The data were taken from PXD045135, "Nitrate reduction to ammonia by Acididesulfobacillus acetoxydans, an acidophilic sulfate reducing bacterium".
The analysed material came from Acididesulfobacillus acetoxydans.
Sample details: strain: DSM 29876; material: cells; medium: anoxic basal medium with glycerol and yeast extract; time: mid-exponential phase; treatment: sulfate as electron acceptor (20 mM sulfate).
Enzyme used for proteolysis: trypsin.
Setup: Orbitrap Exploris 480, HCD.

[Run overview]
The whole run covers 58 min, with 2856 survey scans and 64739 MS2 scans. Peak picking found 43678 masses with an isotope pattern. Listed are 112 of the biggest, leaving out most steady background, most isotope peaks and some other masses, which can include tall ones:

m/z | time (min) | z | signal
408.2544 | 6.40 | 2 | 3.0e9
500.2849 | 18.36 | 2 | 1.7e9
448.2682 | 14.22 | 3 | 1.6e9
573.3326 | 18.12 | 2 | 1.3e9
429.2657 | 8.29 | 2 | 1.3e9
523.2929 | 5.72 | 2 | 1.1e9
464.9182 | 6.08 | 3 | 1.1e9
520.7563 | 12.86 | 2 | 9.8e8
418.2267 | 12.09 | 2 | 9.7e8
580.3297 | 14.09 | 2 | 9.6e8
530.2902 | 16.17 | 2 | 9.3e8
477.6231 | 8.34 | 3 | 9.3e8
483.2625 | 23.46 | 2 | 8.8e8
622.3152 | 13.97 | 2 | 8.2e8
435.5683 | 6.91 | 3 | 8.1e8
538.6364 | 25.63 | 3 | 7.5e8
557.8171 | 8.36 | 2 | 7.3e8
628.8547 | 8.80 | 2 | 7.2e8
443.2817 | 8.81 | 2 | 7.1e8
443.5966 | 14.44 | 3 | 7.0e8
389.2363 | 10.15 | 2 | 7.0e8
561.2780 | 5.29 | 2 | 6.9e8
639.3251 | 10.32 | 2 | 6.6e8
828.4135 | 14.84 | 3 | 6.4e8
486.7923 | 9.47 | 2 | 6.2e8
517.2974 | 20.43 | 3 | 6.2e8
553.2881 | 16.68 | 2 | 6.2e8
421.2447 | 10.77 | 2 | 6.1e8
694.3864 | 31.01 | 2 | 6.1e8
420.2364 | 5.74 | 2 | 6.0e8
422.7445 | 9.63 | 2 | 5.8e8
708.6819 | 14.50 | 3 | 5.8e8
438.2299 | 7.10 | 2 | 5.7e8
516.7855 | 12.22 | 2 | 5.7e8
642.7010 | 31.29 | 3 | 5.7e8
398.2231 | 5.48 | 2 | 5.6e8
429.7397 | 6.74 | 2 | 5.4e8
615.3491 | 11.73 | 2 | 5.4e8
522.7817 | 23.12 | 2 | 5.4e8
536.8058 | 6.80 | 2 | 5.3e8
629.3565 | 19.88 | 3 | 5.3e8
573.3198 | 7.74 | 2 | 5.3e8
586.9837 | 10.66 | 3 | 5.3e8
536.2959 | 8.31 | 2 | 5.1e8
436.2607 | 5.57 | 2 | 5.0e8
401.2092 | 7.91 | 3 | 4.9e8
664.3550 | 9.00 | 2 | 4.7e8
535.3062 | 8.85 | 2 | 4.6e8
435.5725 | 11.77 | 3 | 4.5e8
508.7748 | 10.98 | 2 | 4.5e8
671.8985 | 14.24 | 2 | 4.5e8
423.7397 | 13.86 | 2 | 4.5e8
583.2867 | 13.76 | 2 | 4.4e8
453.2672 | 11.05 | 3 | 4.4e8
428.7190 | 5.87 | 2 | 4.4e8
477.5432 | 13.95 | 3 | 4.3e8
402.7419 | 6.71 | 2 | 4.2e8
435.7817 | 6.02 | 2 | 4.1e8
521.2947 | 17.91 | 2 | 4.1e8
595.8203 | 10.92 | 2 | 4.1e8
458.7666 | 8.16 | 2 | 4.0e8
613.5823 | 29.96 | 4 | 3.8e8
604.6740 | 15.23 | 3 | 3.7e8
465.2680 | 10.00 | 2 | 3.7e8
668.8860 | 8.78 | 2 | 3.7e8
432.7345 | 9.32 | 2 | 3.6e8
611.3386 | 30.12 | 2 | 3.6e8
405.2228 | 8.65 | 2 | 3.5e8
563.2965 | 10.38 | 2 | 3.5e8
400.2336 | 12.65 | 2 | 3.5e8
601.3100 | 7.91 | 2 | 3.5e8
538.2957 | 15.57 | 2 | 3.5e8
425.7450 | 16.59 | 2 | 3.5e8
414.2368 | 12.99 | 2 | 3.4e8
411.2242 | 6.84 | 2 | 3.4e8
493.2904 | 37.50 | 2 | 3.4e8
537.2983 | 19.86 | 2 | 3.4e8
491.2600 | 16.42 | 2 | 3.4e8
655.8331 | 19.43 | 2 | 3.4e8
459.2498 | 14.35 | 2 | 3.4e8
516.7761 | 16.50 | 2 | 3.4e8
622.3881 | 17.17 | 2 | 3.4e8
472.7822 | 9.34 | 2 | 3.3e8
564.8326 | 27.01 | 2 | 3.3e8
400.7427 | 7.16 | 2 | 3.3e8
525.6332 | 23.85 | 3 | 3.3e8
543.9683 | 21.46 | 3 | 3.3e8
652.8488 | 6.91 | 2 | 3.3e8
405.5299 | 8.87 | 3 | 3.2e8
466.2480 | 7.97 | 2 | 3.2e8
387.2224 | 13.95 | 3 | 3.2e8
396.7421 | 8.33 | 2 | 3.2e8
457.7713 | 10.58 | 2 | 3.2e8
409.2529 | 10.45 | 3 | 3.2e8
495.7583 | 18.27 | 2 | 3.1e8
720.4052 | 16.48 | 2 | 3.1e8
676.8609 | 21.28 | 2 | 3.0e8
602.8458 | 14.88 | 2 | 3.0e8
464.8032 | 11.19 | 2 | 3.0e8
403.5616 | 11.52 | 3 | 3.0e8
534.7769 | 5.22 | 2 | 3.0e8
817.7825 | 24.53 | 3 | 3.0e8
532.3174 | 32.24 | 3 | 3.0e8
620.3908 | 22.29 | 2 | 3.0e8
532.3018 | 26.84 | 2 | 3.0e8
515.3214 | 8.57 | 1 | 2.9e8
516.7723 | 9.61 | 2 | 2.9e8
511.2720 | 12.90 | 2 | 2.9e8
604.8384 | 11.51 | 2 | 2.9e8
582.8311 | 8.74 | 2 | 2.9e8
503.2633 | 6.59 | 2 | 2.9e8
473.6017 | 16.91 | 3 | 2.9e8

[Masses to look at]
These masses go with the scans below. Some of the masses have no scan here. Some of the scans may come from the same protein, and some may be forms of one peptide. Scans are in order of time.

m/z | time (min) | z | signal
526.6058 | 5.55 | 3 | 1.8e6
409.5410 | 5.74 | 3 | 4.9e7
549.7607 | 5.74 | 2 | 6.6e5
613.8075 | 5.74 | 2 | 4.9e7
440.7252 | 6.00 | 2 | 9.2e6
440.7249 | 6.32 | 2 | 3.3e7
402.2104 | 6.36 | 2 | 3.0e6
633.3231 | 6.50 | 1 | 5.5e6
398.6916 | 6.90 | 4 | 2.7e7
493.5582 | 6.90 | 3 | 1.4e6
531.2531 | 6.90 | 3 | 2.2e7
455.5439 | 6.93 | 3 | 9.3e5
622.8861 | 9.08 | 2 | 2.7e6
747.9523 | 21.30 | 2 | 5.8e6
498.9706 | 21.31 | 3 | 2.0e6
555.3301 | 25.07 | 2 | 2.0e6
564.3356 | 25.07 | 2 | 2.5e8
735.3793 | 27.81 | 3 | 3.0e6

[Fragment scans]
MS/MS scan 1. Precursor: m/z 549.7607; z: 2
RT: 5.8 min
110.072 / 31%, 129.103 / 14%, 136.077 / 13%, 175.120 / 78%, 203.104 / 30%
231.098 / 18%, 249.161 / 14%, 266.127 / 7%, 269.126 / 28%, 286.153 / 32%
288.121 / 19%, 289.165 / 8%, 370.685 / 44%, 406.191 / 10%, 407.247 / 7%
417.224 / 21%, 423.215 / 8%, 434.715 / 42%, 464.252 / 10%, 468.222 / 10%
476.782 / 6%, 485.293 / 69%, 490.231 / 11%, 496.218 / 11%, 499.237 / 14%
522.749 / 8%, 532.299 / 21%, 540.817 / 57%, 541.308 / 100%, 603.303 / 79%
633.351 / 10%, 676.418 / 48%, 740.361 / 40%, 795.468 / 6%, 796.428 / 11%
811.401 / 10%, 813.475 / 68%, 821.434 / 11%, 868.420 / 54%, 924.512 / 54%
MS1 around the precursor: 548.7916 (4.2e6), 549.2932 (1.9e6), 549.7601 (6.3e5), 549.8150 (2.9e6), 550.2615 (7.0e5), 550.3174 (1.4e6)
Rank 1: TEGAHWQNR, probability 0.99
From: Pyruvate kinase (DEACI_2592, A0A8S0WZE6)
Ions assigned:
immonium H	110.072
y1	175.120
a2	203.104
b2	231.098
internal-GAH	266.127
b3	288.121
y2	289.165
y5^2	370.685
y3	417.224
y7^2	434.715
a5	468.222
y8-H2O^2	490.231
b5	496.218
y8^2	499.237
y4	603.303
y5	740.361
y6	811.401
y7	868.420
Apparently also in the isolation window: ERHPIYKR, charge 2, m/z 549.82; its peaks: b2 286.153, b3 423.215, b5 633.351, y5 676.418, y6 813.475, b7 924.512

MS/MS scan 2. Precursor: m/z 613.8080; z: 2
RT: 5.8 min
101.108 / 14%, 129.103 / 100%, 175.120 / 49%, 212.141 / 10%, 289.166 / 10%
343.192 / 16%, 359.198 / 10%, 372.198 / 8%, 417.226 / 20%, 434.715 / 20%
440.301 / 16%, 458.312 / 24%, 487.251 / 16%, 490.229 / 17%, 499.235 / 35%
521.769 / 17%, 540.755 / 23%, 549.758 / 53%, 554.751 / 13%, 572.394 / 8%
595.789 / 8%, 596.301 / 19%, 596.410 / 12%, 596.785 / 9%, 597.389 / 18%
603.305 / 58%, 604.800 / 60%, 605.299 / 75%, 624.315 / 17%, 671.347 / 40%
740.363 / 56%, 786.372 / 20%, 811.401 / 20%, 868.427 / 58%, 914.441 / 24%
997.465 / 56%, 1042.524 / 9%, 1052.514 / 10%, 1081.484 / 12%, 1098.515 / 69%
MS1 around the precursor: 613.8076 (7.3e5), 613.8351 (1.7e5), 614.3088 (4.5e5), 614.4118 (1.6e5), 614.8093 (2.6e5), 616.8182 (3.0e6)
Against scan 1, this peptide measures about 128.09 Da heavier. Shared peaks include scan 1's y2, y3, y4, y5, y6, y7, y7^2 and y8^2. Moved by the same mass: scan 1's b2 to 359.198 (b3 here), b5 to 624.315 (b6 here).
Rank 1: KTEGAHWQNR, probability 0.99
From: Pyruvate kinase (DEACI_2592, A0A8S0WZE6)
Ions assigned:
a1	101.108
y1	175.120
b2-H2O	212.141
y2	289.166
b3	359.198
y3	417.226
y7^2	434.715
b5	487.251
y8-H2O^2	490.229
y8^2	499.235
y9-H2O^2	540.755
y9^2	549.758
y4	603.305
precursor-H2O^2	604.800
precursor-NH3^2	605.299
b6	624.315
y5	740.363
y6	811.401
y7	868.427
y8	997.465
b9	1052.514
y9-NH3	1081.484
y9	1098.515

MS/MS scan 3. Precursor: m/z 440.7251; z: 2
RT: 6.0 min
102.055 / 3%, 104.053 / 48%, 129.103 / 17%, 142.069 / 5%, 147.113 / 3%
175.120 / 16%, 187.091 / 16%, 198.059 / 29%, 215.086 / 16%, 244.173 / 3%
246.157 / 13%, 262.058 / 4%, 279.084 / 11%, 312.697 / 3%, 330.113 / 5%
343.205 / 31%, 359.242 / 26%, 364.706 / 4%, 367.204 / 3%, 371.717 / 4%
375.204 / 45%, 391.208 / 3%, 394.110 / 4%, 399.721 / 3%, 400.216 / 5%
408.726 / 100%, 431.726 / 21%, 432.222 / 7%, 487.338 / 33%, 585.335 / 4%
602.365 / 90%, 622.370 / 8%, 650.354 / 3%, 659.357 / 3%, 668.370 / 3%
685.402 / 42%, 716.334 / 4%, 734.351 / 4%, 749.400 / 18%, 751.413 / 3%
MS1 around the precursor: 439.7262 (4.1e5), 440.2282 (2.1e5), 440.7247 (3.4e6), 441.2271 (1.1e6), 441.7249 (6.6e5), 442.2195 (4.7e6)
Rank 1: MM[Oxidation]DKIAR, probability 0.98
From: Pyruvate kinase (DEACI_2592, A0A8S0WZE6)
Ions assigned:
immonium M	104.053
y1	175.120
b2-CH4SO	215.086
y4^2	244.173
y2	246.157
b2	279.084
b3-CH4SO	330.113
y6-CH4SO^2	343.205
y3	359.242
y6^2	375.204
b3	394.110
precursor-CH4SO^2	408.726
y4	487.338
y5-NH3	585.335
y5	602.365
y6-CH4SO	685.402
y6	749.400

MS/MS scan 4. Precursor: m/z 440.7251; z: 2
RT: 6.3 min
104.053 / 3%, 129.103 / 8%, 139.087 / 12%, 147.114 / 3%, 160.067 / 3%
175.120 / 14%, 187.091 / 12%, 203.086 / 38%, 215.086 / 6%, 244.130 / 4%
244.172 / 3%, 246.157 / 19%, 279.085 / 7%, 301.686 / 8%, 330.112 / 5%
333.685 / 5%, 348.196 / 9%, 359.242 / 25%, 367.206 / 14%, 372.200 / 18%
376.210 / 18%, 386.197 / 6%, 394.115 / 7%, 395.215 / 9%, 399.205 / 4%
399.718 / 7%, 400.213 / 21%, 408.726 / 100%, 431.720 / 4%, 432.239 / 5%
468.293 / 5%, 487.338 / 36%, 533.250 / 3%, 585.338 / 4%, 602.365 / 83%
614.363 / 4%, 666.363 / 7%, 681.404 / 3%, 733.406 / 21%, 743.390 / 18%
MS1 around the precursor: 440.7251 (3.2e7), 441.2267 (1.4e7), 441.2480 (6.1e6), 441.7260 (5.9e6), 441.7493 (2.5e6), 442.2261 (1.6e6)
Same precursor as scan 3 and at about the same time. A modification may sit on another residue here, which would move the fragments between the two sites. Recurring here: that scan's b2, b3, y1, y2, y3, y4, y4^2 and y5.
Rank 1: M[Oxidation]MDKIAR, probability 0.99
From: Pyruvate kinase (DEACI_2592, A0A8S0WZE6)
Ions assigned:
immonium M	104.053
y1	175.120
b2-CH4SO	215.086
internal-DK	244.130
y4^2	244.172
y2	246.157
b2	279.085
y5^2	301.686
b3-CH4SO	330.112
y3	359.242
y6^2	367.206
b3	394.115
precursor-CH4SO^2	408.726
precursor-H2O^2	431.720
y4	487.338
y5-NH3	585.338
y5	602.365
y6	733.406

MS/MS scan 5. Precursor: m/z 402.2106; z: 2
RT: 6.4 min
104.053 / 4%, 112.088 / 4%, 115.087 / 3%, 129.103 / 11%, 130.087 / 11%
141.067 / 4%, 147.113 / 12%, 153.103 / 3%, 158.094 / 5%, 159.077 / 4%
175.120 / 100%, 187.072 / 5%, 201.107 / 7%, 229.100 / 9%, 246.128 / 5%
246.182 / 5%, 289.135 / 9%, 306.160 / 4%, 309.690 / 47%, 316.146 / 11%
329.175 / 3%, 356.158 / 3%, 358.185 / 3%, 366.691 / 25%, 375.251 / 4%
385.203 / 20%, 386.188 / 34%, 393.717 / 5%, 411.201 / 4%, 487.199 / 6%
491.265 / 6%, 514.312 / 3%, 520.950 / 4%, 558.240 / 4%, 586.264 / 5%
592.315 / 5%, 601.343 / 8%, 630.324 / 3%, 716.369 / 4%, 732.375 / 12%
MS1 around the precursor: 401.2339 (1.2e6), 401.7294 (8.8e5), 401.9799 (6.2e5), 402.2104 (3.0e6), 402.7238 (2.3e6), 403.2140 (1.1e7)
Rank 1: AGT[Dehydrated]TNMVK, probability 0.85; alternatively another sequence or form, probability 0.15
From: Pyruvate kinase (DEACI_2592, A0A8S0WZE6)
Ions assigned:
immonium M	104.053
y1-H2O	129.103
y1-NH3	130.087
y1	147.113
y2	246.182
y6-H2O^2	329.175
internal-GT[Dehydrated]TN	356.158
y7^2	366.691
y4	491.265
b6	558.240
y5	592.315
y7	732.375

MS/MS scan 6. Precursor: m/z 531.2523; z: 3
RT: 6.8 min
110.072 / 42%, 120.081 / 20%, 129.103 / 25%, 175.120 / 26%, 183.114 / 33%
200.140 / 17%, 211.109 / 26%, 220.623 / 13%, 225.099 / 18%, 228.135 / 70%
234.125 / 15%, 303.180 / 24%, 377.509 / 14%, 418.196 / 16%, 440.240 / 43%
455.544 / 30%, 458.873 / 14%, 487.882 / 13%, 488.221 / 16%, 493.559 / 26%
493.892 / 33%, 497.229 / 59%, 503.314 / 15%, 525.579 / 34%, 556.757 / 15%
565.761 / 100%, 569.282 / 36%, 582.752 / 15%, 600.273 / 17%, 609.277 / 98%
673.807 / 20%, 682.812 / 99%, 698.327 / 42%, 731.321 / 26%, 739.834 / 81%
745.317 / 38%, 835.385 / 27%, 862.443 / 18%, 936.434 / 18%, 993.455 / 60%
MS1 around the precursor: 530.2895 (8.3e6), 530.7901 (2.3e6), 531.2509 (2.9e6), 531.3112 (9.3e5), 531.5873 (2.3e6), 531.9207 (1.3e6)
Rank 1: LNFSHGTHEEHGAR, probability 0.99
From: Pyruvate kinase (DEACI_2592, A0A8S0WZE6)
Ions assigned:
immonium H	110.072
immonium F	120.081
y1	175.120
a2	200.140
b2-NH3	211.109
y4^2	220.623
internal-SH	225.099
b2	228.135
y3	303.180
y7^2	418.196
y4	440.240
y12^3	455.544
y13^3	493.559
y13^3+i	493.892
y9^2	497.229
precursor-NH3^3	525.579
y10-H2O^2	556.757
y10^2	565.761
y5	569.282
y11-H2O^2	600.273
y11^2	609.277
b12^2	673.807
y12^2	682.812
y6	698.327
y13-NH3^2	731.321
y13^2	739.834
y7	835.385
y8	936.434
y9	993.455

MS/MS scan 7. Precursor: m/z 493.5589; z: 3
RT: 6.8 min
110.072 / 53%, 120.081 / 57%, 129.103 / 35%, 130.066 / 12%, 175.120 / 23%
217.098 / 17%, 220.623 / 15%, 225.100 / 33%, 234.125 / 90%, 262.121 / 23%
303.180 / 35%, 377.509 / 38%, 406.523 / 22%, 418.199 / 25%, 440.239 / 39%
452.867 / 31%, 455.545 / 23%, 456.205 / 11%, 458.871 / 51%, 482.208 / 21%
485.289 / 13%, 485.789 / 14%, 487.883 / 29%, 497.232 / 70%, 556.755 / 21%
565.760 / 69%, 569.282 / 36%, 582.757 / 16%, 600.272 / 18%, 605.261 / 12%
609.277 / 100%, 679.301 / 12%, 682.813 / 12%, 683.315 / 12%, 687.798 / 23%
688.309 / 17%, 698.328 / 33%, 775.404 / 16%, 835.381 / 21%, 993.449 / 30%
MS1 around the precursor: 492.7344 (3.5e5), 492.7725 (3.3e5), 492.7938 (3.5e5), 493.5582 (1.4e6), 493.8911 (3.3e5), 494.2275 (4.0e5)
Compared with scan 6, the neutral mass is about 113.08 Da lighter. The two peak together, so the shorter may have broken off the longer in the ion source. Recurring here: that scan's y7, y7^2, y9, y9^2, y10^2, y11^2, y12^2 and y12^3.
Rank 1: NFSHGTHEEHGAR, probability 0.99
From: Pyruvate kinase (DEACI_2592, A0A8S0WZE6)
Ions assigned:
immonium H	110.072
immonium F	120.081
y1	175.120
y4^2	220.623
internal-SH	225.100
a2	234.125
b2	262.121
y3	303.180
y10^3	377.509
y11^3	406.523
y7^2	418.199
y4	440.239
y12^3	455.545
precursor-NH3^3	487.883
y9^2	497.232
y10-H2O^2	556.755
y10^2	565.760
y5	569.282
y11-H2O^2	600.272
y11^2	609.277
y12^2	682.813
y12^2+i	683.315
y6	698.328
y7	835.381
y9	993.449

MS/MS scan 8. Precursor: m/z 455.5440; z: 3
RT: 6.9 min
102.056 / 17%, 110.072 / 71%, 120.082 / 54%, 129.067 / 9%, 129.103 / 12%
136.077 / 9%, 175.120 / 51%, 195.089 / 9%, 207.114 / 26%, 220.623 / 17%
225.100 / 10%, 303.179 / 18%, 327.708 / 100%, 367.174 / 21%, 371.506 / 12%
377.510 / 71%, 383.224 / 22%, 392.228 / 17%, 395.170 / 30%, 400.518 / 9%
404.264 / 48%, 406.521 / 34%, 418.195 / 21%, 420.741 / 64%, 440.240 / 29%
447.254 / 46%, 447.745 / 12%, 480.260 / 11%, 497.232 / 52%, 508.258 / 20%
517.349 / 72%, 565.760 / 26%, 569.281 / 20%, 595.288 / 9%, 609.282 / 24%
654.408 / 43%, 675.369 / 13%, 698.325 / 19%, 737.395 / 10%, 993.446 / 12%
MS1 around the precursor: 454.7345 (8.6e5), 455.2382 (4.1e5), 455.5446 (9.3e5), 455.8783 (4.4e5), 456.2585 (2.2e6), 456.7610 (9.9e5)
Compared with scan 7, this peptide measures about 114.04 Da lighter. Recurring here: that scan's y6, y7^2, y9, y9^2, y10^2, y10^3, y11^2 and y11^3.
Rank 1: FSHGTHEEHGAR, probability 0.99
From: Pyruvate kinase (DEACI_2592, A0A8S0WZE6)
Ions assigned:
immonium E	102.056
immonium H	110.072
immonium F	120.082
y1	175.120
a2	207.114
y4^2	220.623
y3	303.179
y10^3	377.510
internal-EHGA	395.170
y11^3	406.521
y7^2	418.195
y4	440.240
y9^2	497.232
y10^2	565.760
y5	569.281
y11^2	609.282
y6	698.325
y9	993.446

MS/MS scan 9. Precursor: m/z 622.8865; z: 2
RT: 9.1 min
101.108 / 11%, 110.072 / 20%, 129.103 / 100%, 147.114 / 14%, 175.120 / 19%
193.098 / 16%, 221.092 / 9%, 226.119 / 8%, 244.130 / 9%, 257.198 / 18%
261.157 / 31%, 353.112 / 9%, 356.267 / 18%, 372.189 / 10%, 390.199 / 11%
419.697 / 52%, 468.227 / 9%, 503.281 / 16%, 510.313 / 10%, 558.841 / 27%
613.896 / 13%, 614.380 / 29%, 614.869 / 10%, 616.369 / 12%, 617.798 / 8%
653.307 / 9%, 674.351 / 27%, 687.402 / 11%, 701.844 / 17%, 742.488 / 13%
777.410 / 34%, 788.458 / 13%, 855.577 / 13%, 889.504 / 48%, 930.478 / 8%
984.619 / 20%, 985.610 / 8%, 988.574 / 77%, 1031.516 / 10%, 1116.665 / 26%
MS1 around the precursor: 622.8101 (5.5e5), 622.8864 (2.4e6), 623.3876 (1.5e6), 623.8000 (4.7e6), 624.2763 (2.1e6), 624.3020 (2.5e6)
Rank 1: KKVTTALLENK, probability 0.99
From: UPF0251 protein DEACI_1021 (DEACI_1021, A0A8S0W262)
Ions assigned:
a1	101.108
y1-H2O	129.103
y1	147.114
y2-NH3	244.130
b2	257.198
y2	261.157
b3	356.267
y3-H2O	372.189
y3	390.199
y4	503.281
y10^2	558.841
precursor-NH3^2	614.380
y5	616.369
y6	687.402
b7	742.488
y7	788.458
b8	855.577
y8	889.504
b9	984.619
y9	988.574
y10	1116.665

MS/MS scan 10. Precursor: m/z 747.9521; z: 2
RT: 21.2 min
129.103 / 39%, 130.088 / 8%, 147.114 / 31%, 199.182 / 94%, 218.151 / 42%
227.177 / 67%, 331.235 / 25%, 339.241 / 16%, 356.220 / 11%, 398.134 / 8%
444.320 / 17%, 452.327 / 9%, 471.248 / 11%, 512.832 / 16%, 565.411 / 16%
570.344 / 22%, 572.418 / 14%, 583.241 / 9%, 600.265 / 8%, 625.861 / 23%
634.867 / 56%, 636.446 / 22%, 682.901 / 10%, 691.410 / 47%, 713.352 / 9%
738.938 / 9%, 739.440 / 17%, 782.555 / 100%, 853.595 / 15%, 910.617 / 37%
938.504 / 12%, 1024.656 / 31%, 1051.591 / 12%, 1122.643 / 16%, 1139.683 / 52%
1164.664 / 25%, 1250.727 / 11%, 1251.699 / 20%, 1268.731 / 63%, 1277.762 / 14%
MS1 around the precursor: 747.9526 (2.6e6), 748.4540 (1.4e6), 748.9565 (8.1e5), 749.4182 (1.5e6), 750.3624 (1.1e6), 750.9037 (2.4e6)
Rank 1: ILEDNGAPIKIIAK, probability 0.99
From: Pyruvate kinase (DEACI_2592, A0A8S0WZE6)
Ions assigned:
y1-H2O	129.103
y1-NH3	130.088
y1	147.114
a2	199.182
y2	218.151
b2	227.177
y3	331.235
internal-PIK	339.241
b3	356.220
y4	444.320
internal-PIKI	452.327
b4	471.248
y10^2	512.832
internal-PIKII	565.411
y11^2	570.344
y5	572.418
y12-H2O^2	625.861
y12^2	634.867
internal-PIKIIA	636.446
y13-NH3^2	682.901
y13^2	691.410
b7	713.352
precursor-NH3^2	739.440
y7	782.555
y8	853.595
y9	910.617
y10	1024.656
b10	1051.591
y11	1139.683
b11	1164.664
y12-H2O	1250.727
y12-NH3	1251.699
y12	1268.731
b12	1277.762

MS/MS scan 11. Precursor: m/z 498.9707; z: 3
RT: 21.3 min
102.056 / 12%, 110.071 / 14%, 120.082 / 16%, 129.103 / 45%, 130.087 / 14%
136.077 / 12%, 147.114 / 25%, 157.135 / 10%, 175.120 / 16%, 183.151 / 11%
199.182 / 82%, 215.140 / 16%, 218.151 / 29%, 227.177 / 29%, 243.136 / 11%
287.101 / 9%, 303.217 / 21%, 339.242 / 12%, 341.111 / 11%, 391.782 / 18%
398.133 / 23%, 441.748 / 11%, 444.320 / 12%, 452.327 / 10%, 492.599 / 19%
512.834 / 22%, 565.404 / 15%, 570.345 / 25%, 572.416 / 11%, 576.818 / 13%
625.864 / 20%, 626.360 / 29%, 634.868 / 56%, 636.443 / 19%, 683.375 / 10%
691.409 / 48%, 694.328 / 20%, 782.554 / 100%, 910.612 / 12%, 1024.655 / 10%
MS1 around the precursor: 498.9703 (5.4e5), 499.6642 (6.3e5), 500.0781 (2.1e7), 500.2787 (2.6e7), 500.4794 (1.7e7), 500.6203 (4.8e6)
Same neutral mass as scan 10, in a different charge state and at about the same time. The peaks in common include that scan's y5, y7, y9, y10, y10^2, y11^2, y12^2 and y13^2.
Rank 1: ILEDNGAPIKIIAK, probability 0.99
From: Pyruvate kinase (DEACI_2592, A0A8S0WZE6)
Ions assigned:
immonium E	102.056
y1-H2O	129.103
y1-NH3	130.087
y1	147.114
a2	199.182
internal-LE-CO	215.140
y2	218.151
b2	227.177
internal-LE	243.136
internal-DNG	287.101
internal-PIK	339.242
y7^2	391.782
y4	444.320
internal-PIKI	452.327
y10^2	512.834
y11^2	570.345
y5	572.416
y12-H2O^2	625.864
y12-NH3^2	626.360
y12^2	634.868
y13^2	691.409
y7	782.554
y9	910.612
y10	1024.655

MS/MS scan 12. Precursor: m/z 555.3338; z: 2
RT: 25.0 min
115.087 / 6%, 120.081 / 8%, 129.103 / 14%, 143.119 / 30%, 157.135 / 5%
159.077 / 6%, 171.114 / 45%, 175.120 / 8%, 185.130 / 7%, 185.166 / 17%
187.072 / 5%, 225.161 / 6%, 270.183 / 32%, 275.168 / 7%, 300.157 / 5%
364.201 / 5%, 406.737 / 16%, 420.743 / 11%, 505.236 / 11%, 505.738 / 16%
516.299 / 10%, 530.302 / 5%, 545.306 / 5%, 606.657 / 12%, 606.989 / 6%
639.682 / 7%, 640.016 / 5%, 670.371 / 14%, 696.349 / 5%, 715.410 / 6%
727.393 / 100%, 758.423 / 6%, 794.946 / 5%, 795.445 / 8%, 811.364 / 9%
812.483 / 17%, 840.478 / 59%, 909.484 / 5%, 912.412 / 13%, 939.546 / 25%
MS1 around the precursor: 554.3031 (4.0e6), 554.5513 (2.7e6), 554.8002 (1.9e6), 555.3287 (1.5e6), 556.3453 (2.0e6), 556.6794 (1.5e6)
Rank 1: AVVLGAT[Dehydrated]PFPR, probability 0.85; alternatively another sequence or form, probability 0.15
From: Pyruvate kinase (DEACI_2592, A0A8S0WZE6)
Ions assigned:
immonium F	120.081
a2	143.119
b2	171.114
y1	175.120
b3	270.183
y7^2	364.201
y8^2	420.743
y4	516.299
y6	670.371
y7	727.393
y8	840.478
y9	939.546

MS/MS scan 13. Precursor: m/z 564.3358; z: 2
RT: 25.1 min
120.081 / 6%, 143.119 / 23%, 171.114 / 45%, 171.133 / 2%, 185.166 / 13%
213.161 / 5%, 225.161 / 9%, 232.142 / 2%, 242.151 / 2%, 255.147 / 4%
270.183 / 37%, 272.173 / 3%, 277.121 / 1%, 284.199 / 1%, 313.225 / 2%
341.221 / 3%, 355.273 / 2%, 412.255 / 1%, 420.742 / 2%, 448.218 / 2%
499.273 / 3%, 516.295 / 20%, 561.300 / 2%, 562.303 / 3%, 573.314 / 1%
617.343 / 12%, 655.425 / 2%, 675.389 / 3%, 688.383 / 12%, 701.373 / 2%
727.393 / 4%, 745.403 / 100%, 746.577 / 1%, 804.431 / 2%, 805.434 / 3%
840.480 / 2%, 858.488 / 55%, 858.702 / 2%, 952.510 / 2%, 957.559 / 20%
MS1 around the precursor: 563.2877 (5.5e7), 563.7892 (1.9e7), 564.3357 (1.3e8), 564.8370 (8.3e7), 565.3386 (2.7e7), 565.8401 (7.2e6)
Relative to scan 12, the neutral mass is about 18.00 Da heavier. Recurring here: scan 12's b2, b3 and y4. Moved by the same mass: scan 12's y6 to 688.383, y7 to 745.403, y8 to 858.488, y9 to 957.559.
Rank 1: AVVLGATPFPR, probability 0.99
From: Pyruvate kinase (DEACI_2592, A0A8S0WZE6)
Ions assigned:
immonium F	120.081
a2	143.119
b2	171.114
internal-VL-CO	185.166
internal-VL	213.161
internal-LGA	242.151
y2-NH3	255.147
b3	270.183
y2	272.173
internal-VLGA	341.221
y8-H2O^2	420.742
y4-NH3	499.273
y4	516.295
y5	617.343
y6	688.383
y7-H2O	727.393
y7	745.403
y8-H2O	840.480
y8	858.488
y9	957.559

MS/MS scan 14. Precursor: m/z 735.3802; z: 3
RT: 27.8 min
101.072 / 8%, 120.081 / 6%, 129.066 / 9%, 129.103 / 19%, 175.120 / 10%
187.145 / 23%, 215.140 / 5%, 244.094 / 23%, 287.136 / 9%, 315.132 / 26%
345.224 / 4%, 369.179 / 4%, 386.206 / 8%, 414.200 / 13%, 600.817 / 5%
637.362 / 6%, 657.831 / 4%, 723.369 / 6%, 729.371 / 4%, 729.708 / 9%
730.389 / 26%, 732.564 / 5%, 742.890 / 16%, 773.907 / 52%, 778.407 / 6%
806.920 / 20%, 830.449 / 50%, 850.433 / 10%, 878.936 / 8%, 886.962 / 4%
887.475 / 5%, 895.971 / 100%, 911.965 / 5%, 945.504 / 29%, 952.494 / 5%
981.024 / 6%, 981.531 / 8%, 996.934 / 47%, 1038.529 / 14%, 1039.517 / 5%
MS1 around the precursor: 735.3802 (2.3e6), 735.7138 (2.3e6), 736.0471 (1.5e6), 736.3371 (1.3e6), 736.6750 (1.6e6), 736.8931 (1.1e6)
Rank 1: GADAVMLSGETAAGRFPVEAVR, probability 0.90
From: Pyruvate kinase (DEACI_2592, A0A8S0WZE6)
Ions assigned:
a2	101.072
immonium F	120.081
b2	129.066
y1	175.120
b3	244.094
a4	287.136
b4	315.132
y3	345.224
a5	386.206
b5	414.200
y12^2	637.362
precursor-H2O^3	729.371
precursor-NH3^3	729.708
y14^2	730.389
y15^2	773.907
y16^2	830.449
y17-H2O^2	886.962
y17^2	895.971
y18^2	945.504
y19^2	981.024
y19^2+i	981.531
y20^2	1038.529

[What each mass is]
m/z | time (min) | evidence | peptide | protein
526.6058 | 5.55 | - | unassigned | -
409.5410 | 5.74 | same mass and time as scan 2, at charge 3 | KTEGAHWQNR | Pyruvate kinase (A0A8S0WZE6)
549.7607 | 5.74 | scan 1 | TEGAHWQNR | Pyruvate kinase (A0A8S0WZE6)
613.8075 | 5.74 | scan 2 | KTEGAHWQNR | Pyruvate kinase (A0A8S0WZE6)
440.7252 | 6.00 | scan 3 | MM[Oxidation]DKIAR | Pyruvate kinase (A0A8S0WZE6)
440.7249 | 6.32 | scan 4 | M[Oxidation]MDKIAR | Pyruvate kinase (A0A8S0WZE6)
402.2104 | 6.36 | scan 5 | AGT[Dehydrated]TNMVK | Pyruvate kinase (A0A8S0WZE6)
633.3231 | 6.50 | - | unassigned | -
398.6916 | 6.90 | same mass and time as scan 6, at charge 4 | LNFSHGTHEEHGAR | Pyruvate kinase (A0A8S0WZE6)
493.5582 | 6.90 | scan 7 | NFSHGTHEEHGAR | Pyruvate kinase (A0A8S0WZE6)
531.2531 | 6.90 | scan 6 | LNFSHGTHEEHGAR | Pyruvate kinase (A0A8S0WZE6)
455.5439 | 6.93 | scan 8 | FSHGTHEEHGAR | Pyruvate kinase (A0A8S0WZE6)
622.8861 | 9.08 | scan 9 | KKVTTALLENK | UPF0251 protein DEACI_1021 (A0A8S0W262)
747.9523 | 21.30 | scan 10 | ILEDNGAPIKIIAK | Pyruvate kinase (A0A8S0WZE6)
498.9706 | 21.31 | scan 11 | ILEDNGAPIKIIAK | Pyruvate kinase (A0A8S0WZE6)
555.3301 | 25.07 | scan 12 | AVVLGAT[Dehydrated]PFPR | Pyruvate kinase (A0A8S0WZE6)
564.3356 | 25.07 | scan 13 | AVVLGATPFPR | Pyruvate kinase (A0A8S0WZE6)
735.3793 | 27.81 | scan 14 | GADAVMLSGETAAGRFPVEAVR | Pyruvate kinase (A0A8S0WZE6)

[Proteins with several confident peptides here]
- Scans 1, 2, 3, 4, 5, 6, 7, 8, 10, 11, 12, 13 and 14: 10 peptides of Pyruvate kinase (DEACI_2592, A0A8S0WZE6). These scans cover residues 33-46, 205-218, 303-341, 390-400 and 456-463 of its 577 residues.